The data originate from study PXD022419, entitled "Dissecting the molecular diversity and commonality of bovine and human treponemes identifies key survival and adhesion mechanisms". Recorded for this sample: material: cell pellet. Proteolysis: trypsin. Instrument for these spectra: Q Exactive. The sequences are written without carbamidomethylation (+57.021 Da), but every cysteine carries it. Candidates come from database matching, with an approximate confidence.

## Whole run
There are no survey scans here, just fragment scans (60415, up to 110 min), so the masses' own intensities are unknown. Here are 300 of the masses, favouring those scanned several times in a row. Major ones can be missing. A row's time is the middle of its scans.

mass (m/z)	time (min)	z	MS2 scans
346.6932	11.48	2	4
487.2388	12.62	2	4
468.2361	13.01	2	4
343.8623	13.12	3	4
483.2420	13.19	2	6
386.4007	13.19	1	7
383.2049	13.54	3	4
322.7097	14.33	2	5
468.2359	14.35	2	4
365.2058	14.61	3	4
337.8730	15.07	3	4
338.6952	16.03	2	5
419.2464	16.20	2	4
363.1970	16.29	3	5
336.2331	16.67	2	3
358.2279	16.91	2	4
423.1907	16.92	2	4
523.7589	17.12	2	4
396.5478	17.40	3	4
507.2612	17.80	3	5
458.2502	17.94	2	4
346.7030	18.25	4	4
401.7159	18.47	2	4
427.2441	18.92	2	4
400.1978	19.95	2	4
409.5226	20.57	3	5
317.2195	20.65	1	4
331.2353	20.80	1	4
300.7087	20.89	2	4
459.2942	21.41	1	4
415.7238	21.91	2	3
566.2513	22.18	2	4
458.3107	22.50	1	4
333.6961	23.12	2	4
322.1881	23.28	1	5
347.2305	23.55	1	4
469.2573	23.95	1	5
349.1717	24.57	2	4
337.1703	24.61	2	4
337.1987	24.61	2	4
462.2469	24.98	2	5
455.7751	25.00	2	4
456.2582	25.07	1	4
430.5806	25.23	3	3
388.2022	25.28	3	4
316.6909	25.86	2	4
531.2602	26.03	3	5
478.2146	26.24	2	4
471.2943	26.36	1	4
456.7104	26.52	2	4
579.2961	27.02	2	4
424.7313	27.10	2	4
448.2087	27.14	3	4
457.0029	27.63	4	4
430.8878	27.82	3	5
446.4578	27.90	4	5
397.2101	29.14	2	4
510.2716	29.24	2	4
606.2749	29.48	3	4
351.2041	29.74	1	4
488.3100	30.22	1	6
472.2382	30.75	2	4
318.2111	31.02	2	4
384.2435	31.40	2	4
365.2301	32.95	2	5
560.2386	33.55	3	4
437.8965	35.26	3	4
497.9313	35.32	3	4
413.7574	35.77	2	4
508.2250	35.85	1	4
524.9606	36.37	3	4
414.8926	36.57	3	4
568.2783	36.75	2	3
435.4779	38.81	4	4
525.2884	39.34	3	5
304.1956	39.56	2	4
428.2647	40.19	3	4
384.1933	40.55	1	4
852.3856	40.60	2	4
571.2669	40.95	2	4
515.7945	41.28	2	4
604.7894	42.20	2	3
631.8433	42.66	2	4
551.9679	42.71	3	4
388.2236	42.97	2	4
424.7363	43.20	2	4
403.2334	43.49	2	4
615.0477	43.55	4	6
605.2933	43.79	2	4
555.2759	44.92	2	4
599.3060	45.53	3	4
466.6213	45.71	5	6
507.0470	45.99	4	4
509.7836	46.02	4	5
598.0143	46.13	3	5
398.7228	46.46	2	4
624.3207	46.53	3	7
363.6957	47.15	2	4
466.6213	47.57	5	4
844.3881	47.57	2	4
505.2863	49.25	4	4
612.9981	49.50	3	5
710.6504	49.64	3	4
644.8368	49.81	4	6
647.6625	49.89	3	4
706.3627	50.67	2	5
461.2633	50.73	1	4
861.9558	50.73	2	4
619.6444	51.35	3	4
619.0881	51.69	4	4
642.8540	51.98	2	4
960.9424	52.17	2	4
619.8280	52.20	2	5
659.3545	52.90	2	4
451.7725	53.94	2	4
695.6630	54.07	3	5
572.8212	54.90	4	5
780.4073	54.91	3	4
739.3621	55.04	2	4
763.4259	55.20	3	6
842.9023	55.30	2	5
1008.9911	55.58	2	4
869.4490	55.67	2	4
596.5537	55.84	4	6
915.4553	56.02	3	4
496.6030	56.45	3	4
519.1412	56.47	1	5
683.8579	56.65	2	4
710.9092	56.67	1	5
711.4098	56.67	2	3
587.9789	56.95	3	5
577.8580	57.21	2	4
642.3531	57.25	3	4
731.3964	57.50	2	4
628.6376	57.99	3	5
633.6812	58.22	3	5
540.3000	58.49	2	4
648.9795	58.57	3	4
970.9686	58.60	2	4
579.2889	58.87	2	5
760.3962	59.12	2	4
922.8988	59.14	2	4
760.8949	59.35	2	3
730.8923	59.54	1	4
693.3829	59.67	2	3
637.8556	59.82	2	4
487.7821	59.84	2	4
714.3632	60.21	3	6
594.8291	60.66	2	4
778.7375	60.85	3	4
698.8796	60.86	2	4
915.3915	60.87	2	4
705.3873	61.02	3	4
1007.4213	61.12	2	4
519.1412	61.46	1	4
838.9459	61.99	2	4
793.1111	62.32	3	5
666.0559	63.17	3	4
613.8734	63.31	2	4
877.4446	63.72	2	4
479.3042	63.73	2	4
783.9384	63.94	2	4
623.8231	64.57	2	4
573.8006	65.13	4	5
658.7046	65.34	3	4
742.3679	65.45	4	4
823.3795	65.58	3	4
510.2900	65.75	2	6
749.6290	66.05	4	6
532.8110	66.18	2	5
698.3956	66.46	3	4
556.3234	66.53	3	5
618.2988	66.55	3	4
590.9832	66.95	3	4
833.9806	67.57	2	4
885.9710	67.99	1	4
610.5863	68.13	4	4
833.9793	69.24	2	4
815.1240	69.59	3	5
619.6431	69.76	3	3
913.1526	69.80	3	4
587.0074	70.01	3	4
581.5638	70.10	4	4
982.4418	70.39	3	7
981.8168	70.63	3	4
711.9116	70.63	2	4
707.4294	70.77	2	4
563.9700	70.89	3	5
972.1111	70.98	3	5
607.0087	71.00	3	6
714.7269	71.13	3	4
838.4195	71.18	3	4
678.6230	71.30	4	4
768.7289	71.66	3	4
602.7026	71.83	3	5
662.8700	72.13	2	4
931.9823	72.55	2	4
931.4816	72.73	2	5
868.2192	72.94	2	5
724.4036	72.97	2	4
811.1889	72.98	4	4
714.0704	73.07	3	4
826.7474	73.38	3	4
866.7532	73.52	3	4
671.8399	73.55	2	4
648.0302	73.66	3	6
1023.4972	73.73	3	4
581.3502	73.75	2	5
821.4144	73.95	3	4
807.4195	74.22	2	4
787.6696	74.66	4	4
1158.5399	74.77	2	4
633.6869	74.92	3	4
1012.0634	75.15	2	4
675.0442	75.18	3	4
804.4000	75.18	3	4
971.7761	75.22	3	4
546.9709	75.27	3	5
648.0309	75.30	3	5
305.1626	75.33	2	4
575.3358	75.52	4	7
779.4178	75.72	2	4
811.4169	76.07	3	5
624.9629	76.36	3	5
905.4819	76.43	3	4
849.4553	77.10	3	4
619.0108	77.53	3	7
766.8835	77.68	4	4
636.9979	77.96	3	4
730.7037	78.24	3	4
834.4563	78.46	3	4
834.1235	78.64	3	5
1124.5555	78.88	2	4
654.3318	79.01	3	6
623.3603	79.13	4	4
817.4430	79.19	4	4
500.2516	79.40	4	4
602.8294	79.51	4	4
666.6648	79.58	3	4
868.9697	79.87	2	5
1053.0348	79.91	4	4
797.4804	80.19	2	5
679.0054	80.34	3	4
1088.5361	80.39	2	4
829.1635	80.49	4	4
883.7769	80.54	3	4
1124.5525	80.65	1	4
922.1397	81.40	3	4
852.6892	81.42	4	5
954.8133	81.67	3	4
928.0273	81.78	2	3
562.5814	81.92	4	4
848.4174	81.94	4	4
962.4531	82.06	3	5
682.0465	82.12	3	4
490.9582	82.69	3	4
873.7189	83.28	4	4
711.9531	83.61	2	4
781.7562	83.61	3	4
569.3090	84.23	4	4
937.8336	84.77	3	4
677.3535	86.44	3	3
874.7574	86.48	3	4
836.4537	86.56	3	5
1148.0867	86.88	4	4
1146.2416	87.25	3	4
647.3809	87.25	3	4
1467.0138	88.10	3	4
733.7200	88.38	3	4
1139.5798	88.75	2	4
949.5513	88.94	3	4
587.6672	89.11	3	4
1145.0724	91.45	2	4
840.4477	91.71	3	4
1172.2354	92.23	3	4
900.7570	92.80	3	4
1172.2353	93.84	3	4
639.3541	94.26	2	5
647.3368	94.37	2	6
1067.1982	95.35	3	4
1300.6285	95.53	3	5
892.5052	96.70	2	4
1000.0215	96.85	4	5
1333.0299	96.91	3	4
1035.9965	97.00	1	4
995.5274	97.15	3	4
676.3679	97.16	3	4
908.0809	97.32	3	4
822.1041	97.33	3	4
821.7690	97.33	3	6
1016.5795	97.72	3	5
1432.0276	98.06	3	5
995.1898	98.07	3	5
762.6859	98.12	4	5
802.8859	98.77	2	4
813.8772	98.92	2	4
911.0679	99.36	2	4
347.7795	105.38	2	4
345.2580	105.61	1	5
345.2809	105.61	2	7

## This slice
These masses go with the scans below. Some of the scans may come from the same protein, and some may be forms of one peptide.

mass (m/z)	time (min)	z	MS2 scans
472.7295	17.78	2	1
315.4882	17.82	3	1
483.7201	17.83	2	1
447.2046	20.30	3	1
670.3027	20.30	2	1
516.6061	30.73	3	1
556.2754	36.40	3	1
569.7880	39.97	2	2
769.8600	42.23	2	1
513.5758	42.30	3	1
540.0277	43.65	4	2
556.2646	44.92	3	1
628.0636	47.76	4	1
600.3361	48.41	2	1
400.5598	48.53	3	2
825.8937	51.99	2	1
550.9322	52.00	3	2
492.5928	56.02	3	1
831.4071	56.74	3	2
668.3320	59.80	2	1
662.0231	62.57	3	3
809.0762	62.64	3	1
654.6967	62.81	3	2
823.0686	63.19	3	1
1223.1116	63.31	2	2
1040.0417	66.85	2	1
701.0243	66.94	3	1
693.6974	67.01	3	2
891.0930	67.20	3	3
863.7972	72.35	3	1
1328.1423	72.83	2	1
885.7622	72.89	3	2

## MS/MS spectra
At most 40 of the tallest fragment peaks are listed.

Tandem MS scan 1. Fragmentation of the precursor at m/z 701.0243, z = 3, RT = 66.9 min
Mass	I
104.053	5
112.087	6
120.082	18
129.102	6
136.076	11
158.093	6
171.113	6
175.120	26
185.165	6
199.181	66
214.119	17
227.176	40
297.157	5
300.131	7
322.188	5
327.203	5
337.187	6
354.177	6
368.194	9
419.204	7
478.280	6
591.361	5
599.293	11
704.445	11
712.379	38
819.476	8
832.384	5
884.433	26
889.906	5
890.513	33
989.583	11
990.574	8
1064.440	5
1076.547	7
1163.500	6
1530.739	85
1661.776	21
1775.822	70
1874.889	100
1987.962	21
Best hit: ILVNMPASQGAIGDIYNFR with a sodium ion in place of a proton (+21.982 Da) (unlocalised), strong
Source protein: Aldehyde-alcohol dehydrogenase (adhE, A0A0B7H3C5, Treponema phagedenis)
Ions assigned: immonium M at 104.053; immonium R-NH3 at 112.087; immonium F at 120.082; immonium Y at 136.076; y1-NH3 at 158.093; internal IG at 171.113; y1 at 175.120; a2 at 199.181; internal VN at 214.119; b2 at 227.176; y2 at 322.188; internal LVN at 327.203; y3-NH3 at 419.204; y4 at 599.293; y5 at 712.379; y14 at 1530.739; y15 at 1661.776; y16 at 1775.822; y17 at 1874.889; y18 at 1987.962

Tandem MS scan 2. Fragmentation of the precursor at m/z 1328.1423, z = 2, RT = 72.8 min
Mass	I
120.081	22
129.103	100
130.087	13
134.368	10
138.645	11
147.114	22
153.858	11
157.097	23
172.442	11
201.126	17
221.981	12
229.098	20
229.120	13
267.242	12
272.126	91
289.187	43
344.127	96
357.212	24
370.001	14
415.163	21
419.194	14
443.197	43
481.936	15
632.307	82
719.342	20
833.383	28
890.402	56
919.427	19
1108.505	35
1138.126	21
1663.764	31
Best hit: GVDLMNSFKPDMVIAFGGGSPMDAAK, strong
Source protein: Aldehyde-alcohol dehydrogenase (adhE, A0A0B7H3C5, Treponema phagedenis)
Ions assigned: immonium F at 120.081; a2 at 129.103; y1-NH3 at 130.087; y1 at 147.114; b2 at 157.097; y2-NH3 at 201.126; internal PM at 229.098; internal DL at 229.120; b3 at 272.126; y3 at 289.187; internal PDM at 344.127; internal PMDA at 415.163; internal PDMV at 443.197; y6 at 632.307; y7 at 719.342; y9 at 833.383; y10 at 890.402; y12 at 1108.505; y17 at 1663.764

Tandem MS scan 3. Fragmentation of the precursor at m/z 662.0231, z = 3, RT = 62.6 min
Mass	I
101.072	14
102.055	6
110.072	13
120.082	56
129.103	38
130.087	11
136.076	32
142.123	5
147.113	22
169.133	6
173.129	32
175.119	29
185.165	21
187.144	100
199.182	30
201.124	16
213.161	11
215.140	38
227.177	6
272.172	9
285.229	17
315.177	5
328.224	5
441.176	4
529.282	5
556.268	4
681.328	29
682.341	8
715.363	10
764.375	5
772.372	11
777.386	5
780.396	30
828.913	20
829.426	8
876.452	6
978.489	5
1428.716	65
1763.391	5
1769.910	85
Best hit: TIIIDGALNSAIVGQSAYR, carrying a sodium ion in place of a proton (+21.982 Da) at an undetermined site, weak
Source protein: Aldehyde-alcohol dehydrogenase (adhE, A0A0B7H3C5, Treponema phagedenis), if the peptide is right
Ions assigned: immonium Q at 101.072; immonium Y at 136.076; y1 at 175.119; internal IV-CO at 185.165; a2 at 187.144; internal II-CO at 199.182; internal IV at 213.161; b2 at 215.140; internal II at 227.177; b3 at 328.224; y6 at 681.328; y15++ at 772.372; y7 at 780.396; y16++ at 828.913; y8-NH3 at 876.452; y17 at 1769.910

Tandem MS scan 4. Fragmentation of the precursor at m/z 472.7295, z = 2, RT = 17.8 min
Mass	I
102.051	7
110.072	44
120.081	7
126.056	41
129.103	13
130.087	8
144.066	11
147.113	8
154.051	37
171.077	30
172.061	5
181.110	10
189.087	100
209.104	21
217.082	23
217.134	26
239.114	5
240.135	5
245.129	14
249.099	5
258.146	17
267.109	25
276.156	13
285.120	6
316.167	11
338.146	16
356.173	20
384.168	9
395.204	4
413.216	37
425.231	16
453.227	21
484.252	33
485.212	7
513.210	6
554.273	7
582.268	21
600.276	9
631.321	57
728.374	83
Best hit: SEPFAHEK, very strong
Source protein: Aldehyde-alcohol dehydrogenase (adhE, A0A0B7H3C5, Treponema phagedenis)
Ions assigned: immonium H at 110.072; immonium F at 120.081; y1-H2O at 129.103; y1-NH3 at 130.087; y1 at 147.113; internal AH-CO at 181.110; a2 at 189.087; internal AH at 209.104; b2 at 217.082; internal PF-CO at 217.134; internal HE-CO at 239.114; internal PF at 245.129; internal HE-H2O at 249.099; y2-H2O at 258.146; internal HE at 267.109; y2 at 276.156; y5++ at 316.167; internal AHE at 338.146; internal FAH at 356.173; y3-H2O at 395.204; y3 at 413.216; internal PFAH at 453.227; y4 at 484.252; internal FAHE at 485.212; internal PFAHE at 582.268; y5 at 631.321; y6 at 728.374

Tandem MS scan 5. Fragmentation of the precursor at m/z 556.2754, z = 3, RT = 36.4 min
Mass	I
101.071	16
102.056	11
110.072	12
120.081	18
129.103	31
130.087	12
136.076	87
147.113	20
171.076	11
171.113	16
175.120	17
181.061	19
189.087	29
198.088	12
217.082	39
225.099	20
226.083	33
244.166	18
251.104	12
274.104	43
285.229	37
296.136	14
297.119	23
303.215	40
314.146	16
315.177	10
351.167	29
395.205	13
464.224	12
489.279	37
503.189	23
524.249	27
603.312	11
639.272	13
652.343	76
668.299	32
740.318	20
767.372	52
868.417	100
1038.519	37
Best hit: QNAVSEGLTDYADRK, very strong
Source protein: Aldehyde-alcohol dehydrogenase (adhE, A0A0B7H3C5, Treponema phagedenis)
Ions assigned: a1 at 101.071; immonium E at 102.056; y1-H2O at 129.103; y1-NH3 at 130.087; immonium Y at 136.076; y1 at 147.113; internal AV at 171.113; internal SE-CO at 189.087; internal SE at 217.082; b2-H2O at 225.099; b2-NH3 at 226.083; internal SEG at 274.104; b3-H2O at 296.136; b3-NH3 at 297.119; y2 at 303.215; b3 at 314.146; b4-H2O at 395.205; y4 at 489.279; y5 at 652.343; b7-H2O at 668.299; y6 at 767.372; y7 at 868.417; y9 at 1038.519

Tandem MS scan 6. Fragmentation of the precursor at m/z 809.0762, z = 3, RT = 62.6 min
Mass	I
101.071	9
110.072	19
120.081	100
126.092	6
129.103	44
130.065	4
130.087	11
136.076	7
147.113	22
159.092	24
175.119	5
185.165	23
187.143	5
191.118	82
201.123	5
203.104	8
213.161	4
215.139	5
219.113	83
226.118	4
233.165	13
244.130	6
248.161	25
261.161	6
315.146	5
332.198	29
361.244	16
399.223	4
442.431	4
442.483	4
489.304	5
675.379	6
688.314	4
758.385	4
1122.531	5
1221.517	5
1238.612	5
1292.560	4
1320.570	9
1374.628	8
Best hit: AFIVTDKYLHDCGMVWQLTK, strong
Source protein: Aldehyde-alcohol dehydrogenase (adhE, A0A0B7H3C5, Treponema phagedenis)
Ions assigned: immonium Q at 101.071; immonium H at 110.072; immonium F at 120.081; y1-H2O at 129.103; y1-NH3 at 130.087; immonium Y at 136.076; y1 at 147.113; immonium W at 159.092; internal IV-CO at 185.165; internal LT-CO at 187.143; a2 at 191.118; internal VT at 201.123; internal IV at 213.161; internal LT at 215.139; b2 at 219.113; internal FI-CO at 233.165; internal DK at 244.130; y2 at 248.161; internal FI at 261.161; internal WQ at 315.146; b3 at 332.198; y3 at 361.244; y4 at 489.304; y5 at 675.379; y9 at 1122.531; y11 at 1374.628

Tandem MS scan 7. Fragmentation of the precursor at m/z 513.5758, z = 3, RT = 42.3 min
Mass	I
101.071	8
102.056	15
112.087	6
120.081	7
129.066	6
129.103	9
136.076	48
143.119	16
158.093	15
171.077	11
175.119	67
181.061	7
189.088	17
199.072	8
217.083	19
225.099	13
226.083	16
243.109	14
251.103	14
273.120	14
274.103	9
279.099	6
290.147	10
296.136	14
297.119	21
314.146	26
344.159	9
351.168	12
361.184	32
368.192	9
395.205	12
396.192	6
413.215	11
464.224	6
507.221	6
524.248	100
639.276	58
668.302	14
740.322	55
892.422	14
Relative to scan 5, the neutral mass is about 128.10 Da lighter. The peaks in common include scan 5's b3. Shifted by that mass: scan 5's y2 to 175.119 (y1 here), y4 to 361.184 (y3 here), y5 to 524.248 (y4 here), y6 to 639.276 (y5 here), y7 to 740.322 (y6 here).
Best hit: QNAVSEGLTDYADR, very strong
Source protein: Aldehyde-alcohol dehydrogenase (adhE, A0A0B7H3C5, Treponema phagedenis)
Ions assigned: a1 at 101.071; immonium E at 102.056; immonium R-NH3 at 112.087; immonium Y at 136.076; y1-NH3 at 158.093; y1 at 175.119; internal SE-CO at 189.088; internal SE-H2O at 199.072; internal SE at 217.083; b2-H2O at 225.099; b2-NH3 at 226.083; b2 at 243.109; internal DY-CO at 251.103; y2-NH3 at 273.120; internal SEG at 274.103; internal DY at 279.099; y2 at 290.147; b3-H2O at 296.136; b3-NH3 at 297.119; b3 at 314.146; y3-NH3 at 344.159; y3 at 361.184; b4-H2O at 395.205; b4-NH3 at 396.192; b4 at 413.215; y4-NH3 at 507.221; y4 at 524.248; y5 at 639.276; b7-H2O at 668.302; y6 at 740.322; y8-H2O at 892.422

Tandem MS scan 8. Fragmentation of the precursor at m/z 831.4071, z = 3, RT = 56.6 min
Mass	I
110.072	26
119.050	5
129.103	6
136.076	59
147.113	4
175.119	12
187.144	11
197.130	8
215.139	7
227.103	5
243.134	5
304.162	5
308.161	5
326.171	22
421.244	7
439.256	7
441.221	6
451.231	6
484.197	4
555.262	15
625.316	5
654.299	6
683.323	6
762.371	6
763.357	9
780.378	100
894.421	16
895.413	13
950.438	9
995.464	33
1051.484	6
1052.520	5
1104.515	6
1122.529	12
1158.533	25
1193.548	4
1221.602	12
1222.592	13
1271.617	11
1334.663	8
Best hit: [Gln->pyro-Glu]-QITLEGMGHTAVLYTNPQNHER, very strong
Source protein: Aldehyde-alcohol dehydrogenase (adhE, A0A0B7H3C5, Treponema phagedenis)
Ions assigned: immonium H at 110.072; immonium Y at 136.076; y1 at 175.119; internal IT-CO at 187.144; a2 at 197.130; internal IT at 215.139; internal LE at 243.134; y2 at 304.162; b3-H2O at 308.161; b3 at 326.171; b4-H2O at 421.244; b4 at 439.256; y3 at 441.221; y4 at 555.262; b6 at 625.316; y5 at 683.323; y6-H2O at 762.371; y6-NH3 at 763.357; y6 at 780.378; y7 at 894.421; b9 at 950.438; y8 at 995.464; b10 at 1051.484; b11-H2O at 1104.515; b11 at 1122.529; y9 at 1158.533; b12 at 1221.602; y10 at 1271.617; b13 at 1334.663

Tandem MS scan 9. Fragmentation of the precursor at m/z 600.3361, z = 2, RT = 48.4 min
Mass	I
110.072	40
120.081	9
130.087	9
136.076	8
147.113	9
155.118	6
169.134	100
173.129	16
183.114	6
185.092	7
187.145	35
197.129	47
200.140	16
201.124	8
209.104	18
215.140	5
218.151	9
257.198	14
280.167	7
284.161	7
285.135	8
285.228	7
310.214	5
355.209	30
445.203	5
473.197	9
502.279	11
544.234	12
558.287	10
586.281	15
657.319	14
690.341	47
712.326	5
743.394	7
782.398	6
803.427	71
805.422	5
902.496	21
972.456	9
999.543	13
Best hit: LSPVLGMFHAK, very strong
Source protein: Aldehyde-alcohol dehydrogenase (adhE, A0A0B7H3C5, Treponema phagedenis)
Ions assigned: immonium H at 110.072; immonium F at 120.081; y1-NH3 at 130.087; y1 at 147.113; internal PV-CO at 169.134; a2 at 173.129; b2-H2O at 183.114; internal SP at 185.092; internal PV at 197.129; y2-H2O at 200.140; b2 at 201.124; internal HA at 209.104; y2 at 218.151; b3-H2O at 280.167; internal SPV at 284.161; internal FH at 285.135; internal PVL at 310.214; y3 at 355.209; internal GMFH at 473.197; y4 at 502.279; y6 at 690.341; y7 at 803.427; y8 at 902.496; y9 at 999.543

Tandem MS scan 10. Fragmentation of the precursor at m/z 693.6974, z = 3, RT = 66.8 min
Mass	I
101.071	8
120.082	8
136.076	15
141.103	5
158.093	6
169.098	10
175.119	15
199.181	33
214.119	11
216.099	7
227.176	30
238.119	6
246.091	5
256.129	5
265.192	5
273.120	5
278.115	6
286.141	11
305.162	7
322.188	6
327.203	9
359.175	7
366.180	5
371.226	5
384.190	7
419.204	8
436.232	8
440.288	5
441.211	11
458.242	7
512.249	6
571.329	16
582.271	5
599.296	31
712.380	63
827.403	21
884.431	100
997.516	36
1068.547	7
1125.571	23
Relative to scan 1, this peptide measures about 21.98 Da lighter. Shared peaks include scan 1's b2, y1, y2, y4 and y5.
Best hit: ILVNMPASQGAIGDIYNFR, very strong
Source protein: Aldehyde-alcohol dehydrogenase (adhE, A0A0B7H3C5, Treponema phagedenis)
Ions assigned: immonium Q at 101.071; immonium F at 120.082; immonium Y at 136.076; internal PA-CO at 141.103; y1-NH3 at 158.093; internal PA at 169.098; y1 at 175.119; a2 at 199.181; internal VN at 214.119; internal SQ at 216.099; b2 at 227.176; internal PAS-H2O at 238.119; internal NM at 246.091; internal PAS at 256.129; internal SQG at 273.120; internal YN at 278.115; internal IGD at 286.141; y2-NH3 at 305.162; y2 at 322.188; internal LVN at 327.203; internal PASQ at 384.190; y3-NH3 at 419.204; y3 at 436.232; b4 at 440.288; internal PASQG at 441.211; internal LVNM at 458.242; internal PASQGA at 512.249; b5 at 571.329; y4-NH3 at 582.271; y4 at 599.296; y5 at 712.380; y6 at 827.403; y7 at 884.431; y8 at 997.516; y9 at 1068.547; y10 at 1125.571

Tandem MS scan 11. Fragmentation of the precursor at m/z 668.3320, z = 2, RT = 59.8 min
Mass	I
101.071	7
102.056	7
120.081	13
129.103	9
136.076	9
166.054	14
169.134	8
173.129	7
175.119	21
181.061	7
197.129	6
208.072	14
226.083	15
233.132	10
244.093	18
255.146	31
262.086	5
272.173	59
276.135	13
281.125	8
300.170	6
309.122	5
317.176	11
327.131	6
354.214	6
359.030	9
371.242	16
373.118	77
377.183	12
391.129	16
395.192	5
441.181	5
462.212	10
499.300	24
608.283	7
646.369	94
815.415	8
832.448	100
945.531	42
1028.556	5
Best hit: ENM[Oxidation]LWFQVPR, very strong
Source protein: Aldehyde-alcohol dehydrogenase (adhE, A0A0B7H3C5, Treponema phagedenis)
Ions assigned: immonium Q at 101.071; a1 at 102.056; immonium F at 120.081; internal VP-CO at 169.134; y1 at 175.119; internal VP at 197.129; b2-H2O at 226.083; b2 at 244.093; y2-NH3 at 255.146; internal NM[Oxidation] at 262.086; y2 at 272.173; internal FQ at 276.135; internal LW at 300.170; b3-CH4SO at 327.131; y3-NH3 at 354.214; y3 at 371.242; b3-H2O at 373.118; b3 at 391.129; internal WFQ at 462.212; y4 at 499.300; y5 at 646.369; y6-NH3 at 815.415; y6 at 832.448; y7 at 945.531

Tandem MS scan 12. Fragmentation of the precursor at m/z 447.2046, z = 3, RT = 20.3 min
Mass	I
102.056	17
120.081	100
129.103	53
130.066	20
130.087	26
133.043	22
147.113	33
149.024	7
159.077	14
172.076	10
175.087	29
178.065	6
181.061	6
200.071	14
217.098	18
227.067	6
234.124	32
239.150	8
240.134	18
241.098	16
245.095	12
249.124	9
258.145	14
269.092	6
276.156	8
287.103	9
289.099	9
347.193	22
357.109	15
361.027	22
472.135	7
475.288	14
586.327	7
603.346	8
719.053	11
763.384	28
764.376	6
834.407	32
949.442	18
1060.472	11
Best hit: NFEDACQKAEK, very strong
Source protein: Aldehyde-alcohol dehydrogenase (adhE, A0A0B7H3C5, Treponema phagedenis)
Ions assigned: immonium E at 102.056; immonium F at 120.081; y1-H2O at 129.103; y1-NH3 at 130.087; immonium C(cam) at 133.043; y1 at 147.113; a2 at 234.124; b2-NH3 at 245.095; y2-H2O at 258.145; y2 at 276.156; internal CQ at 289.099; y3 at 347.193; y4 at 475.288; y5 at 603.346; y6 at 763.384; y7 at 834.407; y8 at 949.442; y9-H2O at 1060.472

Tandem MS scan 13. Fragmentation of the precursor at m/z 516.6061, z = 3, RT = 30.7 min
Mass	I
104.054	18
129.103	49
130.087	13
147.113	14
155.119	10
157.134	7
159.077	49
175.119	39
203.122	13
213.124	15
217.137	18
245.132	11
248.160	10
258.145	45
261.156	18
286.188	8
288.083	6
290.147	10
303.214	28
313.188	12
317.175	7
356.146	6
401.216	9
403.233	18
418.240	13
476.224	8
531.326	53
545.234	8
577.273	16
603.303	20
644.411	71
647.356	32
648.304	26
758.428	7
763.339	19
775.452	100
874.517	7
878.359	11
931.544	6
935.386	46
Best hit: IAEM[Oxidation]SGIKVPEETK, weak
Source protein: Aldehyde-alcohol dehydrogenase (adhE, A0A0B7H3C5, Treponema phagedenis), if the peptide is right
Ions assigned: immonium M at 104.054; y1-H2O at 129.103; y1-NH3 at 130.087; y1 at 147.113; a2 at 157.134; y2 at 248.160; y5 at 603.303
Further peaks fit a co-eluting peptide: TGVMLIDRK, 2+, precursor 516.80. Ions: b2 at 159.077; b3 at 258.145; y2 at 303.214; y3 at 418.240; y4 at 531.326; y5 at 644.411; y6 at 775.452; y7 at 874.517; y8 at 931.544

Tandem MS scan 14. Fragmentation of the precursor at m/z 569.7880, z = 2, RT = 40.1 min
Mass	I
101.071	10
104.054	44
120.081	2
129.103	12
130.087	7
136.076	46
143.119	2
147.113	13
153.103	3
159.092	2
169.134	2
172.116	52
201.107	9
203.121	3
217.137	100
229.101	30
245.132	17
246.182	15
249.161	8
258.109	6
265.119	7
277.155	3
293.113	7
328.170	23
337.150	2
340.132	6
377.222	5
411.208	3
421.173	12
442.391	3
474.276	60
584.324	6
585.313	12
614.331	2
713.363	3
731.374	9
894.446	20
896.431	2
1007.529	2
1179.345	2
Best hit: MLYEQPMVK, very strong
Source protein: Aldehyde-alcohol dehydrogenase (adhE, A0A0B7H3C5, Treponema phagedenis)
Ions assigned: immonium Q at 101.071; immonium M at 104.054; y1-H2O at 129.103; y1-NH3 at 130.087; immonium Y at 136.076; y1 at 147.113; internal PM-CO at 201.107; a2 at 217.137; internal PM at 229.101; b2 at 245.132; y2 at 246.182; internal LY-CO at 249.161; internal EQ at 258.109; internal YE-CO at 265.119; internal LY at 277.155; internal YE at 293.113; internal PMV at 328.170; y3 at 377.222; internal YEQ at 421.173; y4 at 474.276; y5-NH3 at 585.313; y6-H2O at 713.363; y6 at 731.374; y7 at 894.446; y8 at 1007.529

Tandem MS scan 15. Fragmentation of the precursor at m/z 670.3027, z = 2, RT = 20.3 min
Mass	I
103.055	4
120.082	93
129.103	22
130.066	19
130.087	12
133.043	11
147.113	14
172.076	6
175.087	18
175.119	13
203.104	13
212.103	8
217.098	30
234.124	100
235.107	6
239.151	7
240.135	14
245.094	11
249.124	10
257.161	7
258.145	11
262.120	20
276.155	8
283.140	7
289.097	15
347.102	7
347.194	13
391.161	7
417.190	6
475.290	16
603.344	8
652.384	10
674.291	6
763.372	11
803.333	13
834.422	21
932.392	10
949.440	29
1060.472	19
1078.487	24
The same neutral mass as scan 12, in a different charge state and at about the same time. The peaks in common include scan 12's y1, y2, y3, y4, y5, y6, y7 and y8.
Best hit: NFEDACQKAEK, very strong
Source protein: Aldehyde-alcohol dehydrogenase (adhE, A0A0B7H3C5, Treponema phagedenis)
Ions assigned: immonium F at 120.082; y1-H2O at 129.103; y1-NH3 at 130.087; immonium C(cam) at 133.043; y1 at 147.113; a2 at 234.124; b2-NH3 at 245.094; internal QK at 257.161; y2-H2O at 258.145; b2 at 262.120; y2 at 276.155; internal CQ at 289.097; internal DAC at 347.102; y3 at 347.194; b3 at 391.161; internal CQK at 417.190; y4 at 475.290; y5 at 603.344; y6 at 763.372; y7 at 834.422; y8 at 949.440; y9-H2O at 1060.472; y9 at 1078.487

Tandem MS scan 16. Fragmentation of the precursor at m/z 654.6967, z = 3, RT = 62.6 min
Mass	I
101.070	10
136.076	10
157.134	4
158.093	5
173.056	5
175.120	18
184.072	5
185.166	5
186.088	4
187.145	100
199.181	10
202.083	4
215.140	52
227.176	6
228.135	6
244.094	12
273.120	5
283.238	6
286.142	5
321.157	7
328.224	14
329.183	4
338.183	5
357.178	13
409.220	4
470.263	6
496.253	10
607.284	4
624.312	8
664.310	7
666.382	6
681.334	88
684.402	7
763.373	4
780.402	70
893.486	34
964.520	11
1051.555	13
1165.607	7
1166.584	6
Best hit: TIIIDGALNSAIVGQSAYR, very strong
Source protein: Aldehyde-alcohol dehydrogenase (adhE, A0A0B7H3C5, Treponema phagedenis)
Ions assigned: immonium Y at 136.076; y1-NH3 at 158.093; internal DG at 173.056; y1 at 175.120; internal NS-H2O at 184.072; internal GQ at 186.088; a2 at 187.145; internal II-CO at 199.181; internal NS at 202.083; b2 at 215.140; internal II at 227.176; internal LN at 228.135; internal DGA at 244.094; internal NSA at 273.120; internal IDG at 286.142; y2-NH3 at 321.157; b3 at 328.224; y2 at 338.183; internal IDGA at 357.178; y3 at 409.220; y4 at 496.253; y5-NH3 at 607.284; y5 at 624.312; y6-NH3 at 664.310; b7-H2O at 666.382; y6 at 681.334; y7-NH3 at 763.373; y7 at 780.402; y8 at 893.486; y9 at 964.520; y10 at 1051.555; y11 at 1165.607

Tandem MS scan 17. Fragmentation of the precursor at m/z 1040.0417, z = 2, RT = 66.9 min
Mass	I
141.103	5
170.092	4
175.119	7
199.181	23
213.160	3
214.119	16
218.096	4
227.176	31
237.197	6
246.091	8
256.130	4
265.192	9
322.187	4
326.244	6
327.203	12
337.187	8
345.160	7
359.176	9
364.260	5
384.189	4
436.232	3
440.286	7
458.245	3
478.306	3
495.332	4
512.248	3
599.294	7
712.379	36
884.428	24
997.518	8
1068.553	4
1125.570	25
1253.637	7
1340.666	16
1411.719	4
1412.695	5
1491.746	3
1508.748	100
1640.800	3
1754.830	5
Same neutral mass as scan 10, at another charge and at about the same time. Recurring here: scan 10's y2, y3, y4, y5, y7, y8, y9 and y10.
Best hit: ILVNMPASQGAIGDIYNFR, very strong
Source protein: Aldehyde-alcohol dehydrogenase (adhE, A0A0B7H3C5, Treponema phagedenis)
Ions assigned: y1 at 175.119; a2 at 199.181; internal LV at 213.160; internal VN at 214.119; internal NM-CO at 218.096; b2 at 227.176; internal NM at 246.091; internal PAS at 256.130; y2 at 322.187; b3 at 326.244; internal LVN at 327.203; internal VNM at 345.160; internal PASQ at 384.189; y3 at 436.232; b4 at 440.286; internal LVNM at 458.245; internal PASQGA at 512.248; y4 at 599.294; y5 at 712.379; y7 at 884.428; y8 at 997.518; y9 at 1068.553; y10 at 1125.570; y11 at 1253.637; y12 at 1340.666; y13 at 1411.719; y14-NH3 at 1491.746; y14 at 1508.748

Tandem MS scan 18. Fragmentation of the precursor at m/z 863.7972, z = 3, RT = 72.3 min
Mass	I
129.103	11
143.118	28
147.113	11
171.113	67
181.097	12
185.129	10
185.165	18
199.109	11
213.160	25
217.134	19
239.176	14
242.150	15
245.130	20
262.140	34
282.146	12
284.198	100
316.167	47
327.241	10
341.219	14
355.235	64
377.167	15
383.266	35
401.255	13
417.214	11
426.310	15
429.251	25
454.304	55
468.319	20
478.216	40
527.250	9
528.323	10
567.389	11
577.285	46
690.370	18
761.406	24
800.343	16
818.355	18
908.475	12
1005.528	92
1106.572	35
Best hit: AVLVAIPTTSGTGSEVTPFAIVTDDK, very strong
Source protein: Aldehyde-alcohol dehydrogenase (adhE, A0A0B7H3C5, Treponema phagedenis)
Ions assigned: y1-H2O at 129.103; a2 at 143.118; y1 at 147.113; b2 at 171.113; internal PT-H2O at 181.097; internal AI at 185.129; internal VL-CO at 185.165; internal PT at 199.109; internal VL at 213.160; internal PF-CO at 217.134; internal PF at 245.130; y2 at 262.140; b3 at 284.198; internal PFA at 316.167; y3 at 377.167; b4 at 383.266; internal TPFA at 417.214; a5 at 426.310; internal PFAI at 429.251; b5 at 454.304; y4 at 478.216; internal PFAIV at 528.323; b6 at 567.389; y5 at 577.285; y6 at 690.370; y7 at 761.406; y8 at 908.475; y9 at 1005.528; y10 at 1106.572

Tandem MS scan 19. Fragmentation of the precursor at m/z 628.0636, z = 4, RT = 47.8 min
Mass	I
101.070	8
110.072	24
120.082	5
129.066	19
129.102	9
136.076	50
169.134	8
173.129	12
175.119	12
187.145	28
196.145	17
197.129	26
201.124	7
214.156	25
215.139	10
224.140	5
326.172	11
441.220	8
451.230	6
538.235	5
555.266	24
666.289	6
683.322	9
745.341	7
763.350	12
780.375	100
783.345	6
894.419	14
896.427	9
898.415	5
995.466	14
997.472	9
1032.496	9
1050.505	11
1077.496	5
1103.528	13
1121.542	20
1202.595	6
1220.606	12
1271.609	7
Compared with scan 8, this peptide measures about 17.03 Da heavier. The peaks in common include that scan's y1, y3, y4, y5, y6, y7, y8 and y10.
Best hit: QITLEGMGHTAVLYTNPQNHER, strong
Source protein: Aldehyde-alcohol dehydrogenase (adhE, A0A0B7H3C5, Treponema phagedenis)
Ions assigned: a1 at 101.070; immonium H at 110.072; immonium Y at 136.076; y1 at 175.119; internal IT-CO at 187.145; internal IT-H2O at 197.129; a2 at 214.156; internal IT at 215.139; b2-H2O at 224.140; b3-NH3 at 326.172; y3 at 441.220; y4-NH3 at 538.235; y4 at 555.266; y5-NH3 at 666.289; y5 at 683.322; y6-NH3 at 763.350; y6 at 780.375; y7 at 894.419; y8 at 995.466; b10-H2O at 1050.505; b11-H2O at 1121.542; b12-H2O at 1220.606; y10 at 1271.609

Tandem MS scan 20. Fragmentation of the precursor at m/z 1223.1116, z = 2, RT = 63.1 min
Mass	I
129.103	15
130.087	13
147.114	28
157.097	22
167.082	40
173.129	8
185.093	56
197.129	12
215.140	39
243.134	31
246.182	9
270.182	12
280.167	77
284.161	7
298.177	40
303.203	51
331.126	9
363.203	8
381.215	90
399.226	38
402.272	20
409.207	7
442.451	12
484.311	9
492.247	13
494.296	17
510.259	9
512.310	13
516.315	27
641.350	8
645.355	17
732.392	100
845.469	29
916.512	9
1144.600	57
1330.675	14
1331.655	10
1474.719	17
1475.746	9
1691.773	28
Best hit: LEPSLTLGCGSWGGNAISENVGVK, very strong
Source protein: Aldehyde-alcohol dehydrogenase (adhE, A0A0B7H3C5, Treponema phagedenis)
Ions assigned: y1-H2O at 129.103; y1-NH3 at 130.087; y1 at 147.114; internal VG at 157.097; internal PS-H2O at 167.082; internal PS at 185.093; a2 at 215.140; b2 at 243.134; y2 at 246.182; internal PSL-H2O at 280.167; internal PSL at 298.177; y3 at 303.203; internal SEN at 331.126; internal PSLT at 399.226; y4 at 402.272; b4-H2O at 409.207; internal PSLTL at 512.310; y5 at 516.315; b6 at 641.350; y6 at 645.355; y7 at 732.392; y8 at 845.469; y9 at 916.512; y12 at 1144.600; y13 at 1330.675; y15 at 1474.719; y17 at 1691.773

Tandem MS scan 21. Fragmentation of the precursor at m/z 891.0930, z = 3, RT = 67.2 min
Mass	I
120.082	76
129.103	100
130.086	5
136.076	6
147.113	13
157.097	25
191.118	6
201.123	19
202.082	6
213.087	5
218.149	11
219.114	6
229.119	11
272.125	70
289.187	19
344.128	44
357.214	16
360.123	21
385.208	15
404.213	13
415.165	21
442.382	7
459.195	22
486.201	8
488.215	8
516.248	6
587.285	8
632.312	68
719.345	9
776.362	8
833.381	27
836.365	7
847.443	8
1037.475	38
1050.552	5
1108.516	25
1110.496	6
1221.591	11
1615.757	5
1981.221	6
Against scan 2, this peptide measures about 15.99 Da heavier. The peaks in common include that scan's b2, b3, y1, y3, y6, y7, y9 and y12.
Best hit: GVDLMNSFKPDM[Oxidation]VIAFGGGSPMDAAK, strong; alternatively GVDLM[Oxidation]NSFKPDMVIAFGGGSPMDAAK, very weak
Source protein: Aldehyde-alcohol dehydrogenase (adhE, A0A0B7H3C5, Treponema phagedenis)
Ions assigned, taking the likeliest candidate: immonium F at 120.082; a2 at 129.103; y1-NH3 at 130.086; y1 at 147.113; b2 at 157.097; internal AF-CO at 191.118; y2-NH3 at 201.123; internal NS at 202.082; internal PD at 213.087; y2 at 218.149; internal AF at 219.114; internal DL at 229.119; b3 at 272.125; y3 at 289.187; internal PMD at 344.128; a4 at 357.214; internal PDM[Oxidation] at 360.123; b4 at 385.208; y4 at 404.213; internal PMDA at 415.165; internal PDM[Oxidation]V at 459.195; internal PMDAA at 486.201; internal KPDM[Oxidation] at 488.215; b5 at 516.248; y6 at 632.312; y7 at 719.345; y8 at 776.362; y9 at 833.381; y11 at 1037.475; y12 at 1108.516; y13 at 1221.591

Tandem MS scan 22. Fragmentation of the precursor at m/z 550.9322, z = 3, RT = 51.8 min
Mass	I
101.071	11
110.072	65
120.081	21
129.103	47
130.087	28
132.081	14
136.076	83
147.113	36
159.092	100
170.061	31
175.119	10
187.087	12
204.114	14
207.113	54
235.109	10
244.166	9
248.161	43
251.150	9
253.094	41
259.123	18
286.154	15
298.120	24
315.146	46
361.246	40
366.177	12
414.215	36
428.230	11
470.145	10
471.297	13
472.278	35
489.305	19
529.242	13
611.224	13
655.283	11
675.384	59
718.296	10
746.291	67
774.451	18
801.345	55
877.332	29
Compared with scan 6, this peptide measures about 774.43 Da lighter. Recurring here: scan 6's y1, y2, y3, y4 and y5.
Best hit: YLHDCGMVWQLTK, very strong
Source protein: Aldehyde-alcohol dehydrogenase (adhE, A0A0B7H3C5, Treponema phagedenis)
Ions assigned: immonium Q at 101.071; immonium H at 110.072; y1-H2O at 129.103; y1-NH3 at 130.087; immonium Y at 136.076; y1 at 147.113; immonium W at 159.092; y2 at 248.161; internal LH at 251.150; internal HD at 253.094; internal VW at 286.154; internal WQ at 315.146; y3 at 361.246; internal LHD at 366.177; b3 at 414.215; internal WQL at 428.230; internal HDCG at 470.145; y4-H2O at 471.297; y4-NH3 at 472.278; y4 at 489.305; b4 at 529.242; y5 at 675.384; a6 at 718.296; b6 at 746.291; y6 at 774.451; b7 at 877.332

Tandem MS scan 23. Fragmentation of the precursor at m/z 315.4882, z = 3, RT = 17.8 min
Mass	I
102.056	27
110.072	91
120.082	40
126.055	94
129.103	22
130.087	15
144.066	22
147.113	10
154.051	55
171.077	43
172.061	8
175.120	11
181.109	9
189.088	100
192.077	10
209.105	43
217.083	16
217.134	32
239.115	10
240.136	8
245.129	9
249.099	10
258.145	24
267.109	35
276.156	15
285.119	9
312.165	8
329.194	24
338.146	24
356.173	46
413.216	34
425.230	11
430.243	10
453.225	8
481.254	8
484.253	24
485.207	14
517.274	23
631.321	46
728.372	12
Same neutral mass as scan 4, in a different charge state and at about the same time. The peaks in common include that scan's b2, y1, y2, y3, y4, y5 and y6.
Best hit: SEPFAHEK, very strong
Source protein: Aldehyde-alcohol dehydrogenase (adhE, A0A0B7H3C5, Treponema phagedenis)
Ions assigned: immonium E at 102.056; immonium H at 110.072; immonium F at 120.082; y1-H2O at 129.103; y1-NH3 at 130.087; y1 at 147.113; internal AH-CO at 181.109; a2 at 189.088; internal AH at 209.105; b2 at 217.083; internal PF-CO at 217.134; internal HE-CO at 239.115; internal PF at 245.129; internal HE-H2O at 249.099; y2-H2O at 258.145; internal HE at 267.109; y2 at 276.156; internal AHE at 338.146; internal FAH at 356.173; y3 at 413.216; internal PFAH at 453.225; y4 at 484.253; y5 at 631.321; y6 at 728.372

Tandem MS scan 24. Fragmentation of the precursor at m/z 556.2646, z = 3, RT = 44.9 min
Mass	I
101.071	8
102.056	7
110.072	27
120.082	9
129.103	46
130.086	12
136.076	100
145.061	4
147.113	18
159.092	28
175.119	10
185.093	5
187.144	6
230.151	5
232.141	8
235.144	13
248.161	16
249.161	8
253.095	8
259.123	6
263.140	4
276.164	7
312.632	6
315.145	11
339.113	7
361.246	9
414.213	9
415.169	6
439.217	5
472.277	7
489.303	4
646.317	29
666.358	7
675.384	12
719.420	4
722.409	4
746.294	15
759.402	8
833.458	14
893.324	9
Against scan 22, the neutral mass is about 16.00 Da heavier. Shared peaks include scan 22's b3, b6, y1, y2, y3, y4 and y5. Moved by the same mass: that scan's b7 to 893.324.
Best hit: YLHDCGM[Oxidation]VWQLTK, very strong
Source protein: Aldehyde-alcohol dehydrogenase (adhE, A0A0B7H3C5, Treponema phagedenis)
Ions assigned: immonium Q at 101.071; immonium H at 110.072; y1-H2O at 129.103; y1-NH3 at 130.086; immonium Y at 136.076; y1 at 147.113; immonium W at 159.092; y2-H2O at 230.151; y2 at 248.161; a2 at 249.161; internal HD at 253.095; internal WQ at 315.145; y3 at 361.246; b3 at 414.213; y4-NH3 at 472.277; y4 at 489.303; y5 at 675.384; b6 at 746.294; b7 at 893.324

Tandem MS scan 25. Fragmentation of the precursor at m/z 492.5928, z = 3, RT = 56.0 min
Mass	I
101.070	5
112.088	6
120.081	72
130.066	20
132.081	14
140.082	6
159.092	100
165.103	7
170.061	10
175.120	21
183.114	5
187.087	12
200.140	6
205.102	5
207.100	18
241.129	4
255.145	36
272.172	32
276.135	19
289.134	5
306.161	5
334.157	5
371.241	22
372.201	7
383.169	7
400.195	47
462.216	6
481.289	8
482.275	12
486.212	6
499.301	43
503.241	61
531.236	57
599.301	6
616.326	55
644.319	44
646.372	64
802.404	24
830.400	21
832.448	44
Compared with scan 11, the neutral mass is about 140.11 Da heavier. Recurring here: scan 11's y1, y2, y3, y4, y5 and y6. Moved by the same mass: that scan's b3 to 531.236 (b4 here).
Best hit: RENMLWFQVPR, very strong
Source protein: Aldehyde-alcohol dehydrogenase (adhE, A0A0B7H3C5, Treponema phagedenis)
Ions assigned: immonium Q at 101.070; immonium R-NH3 at 112.088; immonium F at 120.081; immonium W at 159.092; y1 at 175.120; y2-NH3 at 255.145; y2 at 272.172; internal FQ at 276.135; internal WF-CO at 306.161; internal WF at 334.157; y3 at 371.241; a3 at 372.201; b3-NH3 at 383.169; b3 at 400.195; internal WFQ at 462.216; y4-H2O at 481.289; y4-NH3 at 482.275; y4 at 499.301; a4 at 503.241; b4 at 531.236; a5 at 616.326; b5 at 644.319; y5 at 646.372; a6 at 802.404; b6 at 830.400; y6 at 832.448

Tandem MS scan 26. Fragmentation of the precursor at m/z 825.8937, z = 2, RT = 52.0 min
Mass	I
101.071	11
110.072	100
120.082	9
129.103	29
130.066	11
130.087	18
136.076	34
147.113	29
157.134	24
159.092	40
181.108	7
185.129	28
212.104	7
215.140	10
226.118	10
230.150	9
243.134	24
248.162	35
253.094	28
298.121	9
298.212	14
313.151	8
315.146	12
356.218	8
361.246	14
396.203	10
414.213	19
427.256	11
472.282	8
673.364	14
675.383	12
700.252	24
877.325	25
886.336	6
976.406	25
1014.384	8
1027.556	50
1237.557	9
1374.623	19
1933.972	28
The same neutral mass as scan 22, at another charge and at about the same time. Shared peaks include that scan's b3, b7, y1, y2, y3 and y5.
Best hit: YLHDCGMVWQLTK, very strong
Source protein: Aldehyde-alcohol dehydrogenase (adhE, A0A0B7H3C5, Treponema phagedenis)
Ions assigned: immonium Q at 101.071; immonium H at 110.072; y1-H2O at 129.103; y1-NH3 at 130.087; immonium Y at 136.076; y1 at 147.113; immonium W at 159.092; internal LT at 215.140; y2-H2O at 230.150; y2 at 248.162; internal HD at 253.094; internal WQ at 315.146; y3 at 361.246; b3-H2O at 396.203; b3 at 414.213; y4-NH3 at 472.282; y5 at 675.383; b7 at 877.325; b8 at 976.406; y10 at 1237.557; y11 at 1374.623
Further peaks fit a co-eluting peptide: AILELPQSPNVFHPEKPSAVGSR, 3+, precursor 825.11. Ions: b2 at 185.129; b3 at 298.212; b4 at 427.256; y7 at 673.364; y10 at 1027.556

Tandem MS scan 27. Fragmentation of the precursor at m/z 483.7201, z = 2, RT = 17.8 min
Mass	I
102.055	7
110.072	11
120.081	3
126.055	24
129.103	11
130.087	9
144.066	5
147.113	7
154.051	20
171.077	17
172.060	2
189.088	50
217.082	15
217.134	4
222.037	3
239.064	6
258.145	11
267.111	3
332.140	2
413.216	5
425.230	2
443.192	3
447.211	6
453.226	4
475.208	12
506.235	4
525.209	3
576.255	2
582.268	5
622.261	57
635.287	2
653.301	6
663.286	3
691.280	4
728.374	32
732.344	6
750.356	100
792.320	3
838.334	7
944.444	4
Best hit: no peptide assigned

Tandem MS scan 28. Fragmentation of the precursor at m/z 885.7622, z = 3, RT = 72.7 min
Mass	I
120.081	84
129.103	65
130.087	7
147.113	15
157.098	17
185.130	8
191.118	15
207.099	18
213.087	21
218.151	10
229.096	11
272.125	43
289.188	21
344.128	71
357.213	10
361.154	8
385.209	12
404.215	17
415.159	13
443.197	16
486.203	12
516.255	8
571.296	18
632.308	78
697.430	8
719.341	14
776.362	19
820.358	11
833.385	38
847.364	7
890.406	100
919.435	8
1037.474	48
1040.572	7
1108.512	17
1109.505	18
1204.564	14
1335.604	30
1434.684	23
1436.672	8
Same neutral mass as scan 2, in a different charge state and at about the same time. Recurring here: scan 2's b3, y1, y3, y6, y7, y9, y10 and y12.
Best hit: GVDLMNSFKPDMVIAFGGGSPMDAAK, very strong
Source protein: Aldehyde-alcohol dehydrogenase (adhE, A0A0B7H3C5, Treponema phagedenis)
Ions assigned: immonium F at 120.081; a2 at 129.103; y1-NH3 at 130.087; y1 at 147.113; b2 at 157.098; internal IA at 185.130; internal PD at 213.087; y2 at 218.151; b3 at 272.125; y3 at 289.188; internal PDM at 344.128; a4 at 357.213; b4 at 385.209; y4 at 404.215; internal PDMV at 443.197; internal PMDAA at 486.203; b5 at 516.255; y6 at 632.308; y7 at 719.341; y8 at 776.362; y9 at 833.385; b8-NH3 at 847.364; y10 at 890.406; y11 at 1037.474; y12 at 1108.512; y12 isotope at 1109.505; b11 at 1204.564; b12 at 1335.604; b13 at 1434.684

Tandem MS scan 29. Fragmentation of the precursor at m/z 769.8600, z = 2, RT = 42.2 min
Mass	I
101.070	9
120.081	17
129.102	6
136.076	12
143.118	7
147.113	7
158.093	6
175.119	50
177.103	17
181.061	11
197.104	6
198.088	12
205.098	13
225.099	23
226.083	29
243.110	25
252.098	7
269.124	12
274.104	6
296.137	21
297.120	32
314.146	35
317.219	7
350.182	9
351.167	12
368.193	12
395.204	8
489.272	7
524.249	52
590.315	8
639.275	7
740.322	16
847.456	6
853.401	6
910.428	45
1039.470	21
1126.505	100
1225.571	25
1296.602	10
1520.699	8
The same neutral mass as scan 7, in a different charge state and at about the same time. The peaks in common include that scan's b2, b3, y1, y4, y5 and y6.
Best hit: QNAVSEGLTDYADR, very strong
Source protein: Aldehyde-alcohol dehydrogenase (adhE, A0A0B7H3C5, Treponema phagedenis)
Ions assigned: a1 at 101.070; immonium Y at 136.076; y1-NH3 at 158.093; y1 at 175.119; b2-H2O at 225.099; b2-NH3 at 226.083; b2 at 243.110; internal SEG at 274.104; b3-H2O at 296.137; b3-NH3 at 297.120; b3 at 314.146; b4-H2O at 395.204; y4 at 524.249; y5 at 639.275; y6 at 740.322; y7 at 853.401; y8 at 910.428; y9 at 1039.470; y10 at 1126.505; y11 at 1225.571; y12 at 1296.602

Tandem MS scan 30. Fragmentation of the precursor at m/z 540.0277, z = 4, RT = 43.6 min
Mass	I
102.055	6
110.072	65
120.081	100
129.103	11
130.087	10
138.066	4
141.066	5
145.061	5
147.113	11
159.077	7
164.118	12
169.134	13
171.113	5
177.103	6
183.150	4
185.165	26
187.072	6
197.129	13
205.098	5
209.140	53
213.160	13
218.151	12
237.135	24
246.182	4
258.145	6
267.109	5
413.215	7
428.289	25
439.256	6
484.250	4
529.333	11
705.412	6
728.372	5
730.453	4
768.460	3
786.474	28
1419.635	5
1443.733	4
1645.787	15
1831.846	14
Compared with scan 4, the neutral mass is about 1212.64 Da heavier. Recurring here: scan 4's y1, y3, y4 and y6.
Best hit: VLIGESDTLERSEPFAHEK, strong
Source protein: Aldehyde-alcohol dehydrogenase (adhE, A0A0B7H3C5, Treponema phagedenis)
Ions assigned: immonium E at 102.055; immonium H at 110.072; immonium F at 120.081; y1-H2O at 129.103; y1-NH3 at 130.087; y1 at 147.113; internal GE-CO at 159.077; internal IG at 171.113; a2 at 185.165; internal GE at 187.072; b2 at 213.160; y2-H2O at 258.145; internal HE at 267.109; y3 at 413.215; y4 at 484.250; y6 at 728.372; y12 at 1443.733; y14 at 1645.787; y16 at 1831.846

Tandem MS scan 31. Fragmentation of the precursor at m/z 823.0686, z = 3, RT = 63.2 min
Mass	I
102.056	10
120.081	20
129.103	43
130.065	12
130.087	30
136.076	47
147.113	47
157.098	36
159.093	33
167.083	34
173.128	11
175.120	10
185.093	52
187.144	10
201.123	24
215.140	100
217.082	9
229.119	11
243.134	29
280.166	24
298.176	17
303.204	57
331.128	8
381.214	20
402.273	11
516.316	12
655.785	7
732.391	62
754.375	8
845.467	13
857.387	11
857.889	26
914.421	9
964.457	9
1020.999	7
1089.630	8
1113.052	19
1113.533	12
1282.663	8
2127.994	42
Best hit: LEPSLTLGCGSWGGNAISENVGVK with a sodium ion in place of a proton (+21.982 Da) (unlocalised), weak
Source protein: Aldehyde-alcohol dehydrogenase (adhE, A0A0B7H3C5, Treponema phagedenis), if the peptide is right
Ions assigned: immonium E at 102.056; y1-H2O at 129.103; y1-NH3 at 130.087; y1 at 147.113; internal VG at 157.098; immonium W at 159.093; internal PS-H2O at 167.083; internal SL-CO at 173.128; internal PS at 185.093; internal SL at 201.123; a2 at 215.140; b2 at 243.134; internal PSL-H2O at 280.166; internal PSL at 298.176; y3 at 303.204; y4 at 402.273; y5 at 516.316; y7 at 754.375; y17++ at 857.387; y19++ at 964.457; y20++ at 1020.999; y22++ at 1113.052; y21 at 2127.994

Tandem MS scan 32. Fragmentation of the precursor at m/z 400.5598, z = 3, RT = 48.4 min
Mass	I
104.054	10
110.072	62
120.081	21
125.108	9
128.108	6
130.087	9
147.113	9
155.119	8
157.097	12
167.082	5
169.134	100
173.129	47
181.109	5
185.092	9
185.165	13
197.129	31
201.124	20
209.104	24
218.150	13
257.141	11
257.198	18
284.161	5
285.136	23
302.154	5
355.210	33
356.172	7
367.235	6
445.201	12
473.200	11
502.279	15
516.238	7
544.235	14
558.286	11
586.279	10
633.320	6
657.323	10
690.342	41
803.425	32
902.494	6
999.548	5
The same neutral mass as scan 9, at another charge and at about the same time. Recurring here: scan 9's y1, y2, y3, y4, y6, y7, y8 and y9.
Best hit: LSPVLGMFHAK, very strong
Source protein: Aldehyde-alcohol dehydrogenase (adhE, A0A0B7H3C5, Treponema phagedenis)
Ions assigned: immonium M at 104.054; immonium H at 110.072; immonium F at 120.081; y1-NH3 at 130.087; y1 at 147.113; internal SP-CO at 157.097; internal SP-H2O at 167.082; internal PV-CO at 169.134; a2 at 173.129; internal HA-CO at 181.109; internal SP at 185.092; internal PV at 197.129; b2 at 201.124; internal HA at 209.104; y2 at 218.150; internal FH-CO at 257.141; internal SPV at 284.161; internal FH at 285.136; internal LGM at 302.154; y3 at 355.210; internal FHA at 356.172; internal PVLG at 367.235; internal GMFH at 473.200; y4 at 502.279; y5 at 633.320; y6 at 690.342; y7 at 803.425; y8 at 902.494; y9 at 999.548

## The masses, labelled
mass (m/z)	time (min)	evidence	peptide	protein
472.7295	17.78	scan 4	SEPFAHEK	adhE
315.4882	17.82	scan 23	SEPFAHEK	adhE
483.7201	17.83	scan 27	no label	-
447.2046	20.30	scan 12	NFEDACQKAEK	adhE
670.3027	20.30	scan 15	NFEDACQKAEK	adhE
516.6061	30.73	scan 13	IAEM[Oxidation]SGIKVPEETK (uncertain)	adhE, if the peptide is right
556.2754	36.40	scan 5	QNAVSEGLTDYADRK	adhE
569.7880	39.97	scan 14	MLYEQPMVK	adhE
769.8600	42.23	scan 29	QNAVSEGLTDYADR	adhE
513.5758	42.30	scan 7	QNAVSEGLTDYADR	adhE
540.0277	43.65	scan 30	VLIGESDTLERSEPFAHEK	adhE
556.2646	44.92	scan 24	YLHDCGM[Oxidation]VWQLTK	adhE
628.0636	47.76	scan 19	QITLEGMGHTAVLYTNPQNHER	adhE
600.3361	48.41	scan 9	LSPVLGMFHAK	adhE
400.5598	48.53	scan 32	LSPVLGMFHAK	adhE
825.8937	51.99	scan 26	YLHDCGMVWQLTK	adhE
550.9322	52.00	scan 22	YLHDCGMVWQLTK	adhE
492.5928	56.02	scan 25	RENMLWFQVPR	adhE
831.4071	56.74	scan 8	[Gln->pyro-Glu]-QITLEGMGHTAVLYTNPQNHER	adhE
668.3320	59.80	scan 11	ENM[Oxidation]LWFQVPR	adhE
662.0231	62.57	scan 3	TIIIDGALNSAIVGQSAYR plus a sodium ion in place of a proton (+21.982 Da), site not determined (only a guess)	adhE, if the peptide is right
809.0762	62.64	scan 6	AFIVTDKYLHDCGMVWQLTK	adhE
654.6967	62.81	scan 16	TIIIDGALNSAIVGQSAYR	adhE
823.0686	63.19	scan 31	LEPSLTLGCGSWGGNAISENVGVK with a sodium ion in place of a proton (+21.982 Da); the site is not settled (only a guess)	adhE, if the peptide is right
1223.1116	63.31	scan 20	LEPSLTLGCGSWGGNAISENVGVK	adhE
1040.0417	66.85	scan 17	ILVNMPASQGAIGDIYNFR	adhE
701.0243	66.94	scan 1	ILVNMPASQGAIGDIYNFR with a sodium ion in place of a proton (+21.982 Da); the site is not settled	adhE
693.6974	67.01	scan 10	ILVNMPASQGAIGDIYNFR	adhE
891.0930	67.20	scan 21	GVDLMNSFKPDM[Oxidation]VIAFGGGSPMDAAK (site uncertain)	adhE
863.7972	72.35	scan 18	AVLVAIPTTSGTGSEVTPFAIVTDDK	adhE
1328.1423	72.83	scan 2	GVDLMNSFKPDMVIAFGGGSPMDAAK	adhE
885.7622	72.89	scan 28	GVDLMNSFKPDMVIAFGGGSPMDAAK	adhE

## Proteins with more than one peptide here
- Scans 1, 2, 4, 5, 6, 7, 8, 9, 10, 11, 12, 14, 15, 16, 17, 18, 19, 20, 21, 22, 23, 24, 25, 26, 28, 29, 30 and 32: 17 peptides of Aldehyde-alcohol dehydrogenase (adhE, A0A0B7H3C5, Treponema phagedenis). These scans cover residues 285-303, 318-380, 393-435, 447-457, 463-477, 479-498, 525-550, 554-562 and 587-612 of its 884 residues. Scans 3, 13 and 31 may belong here too.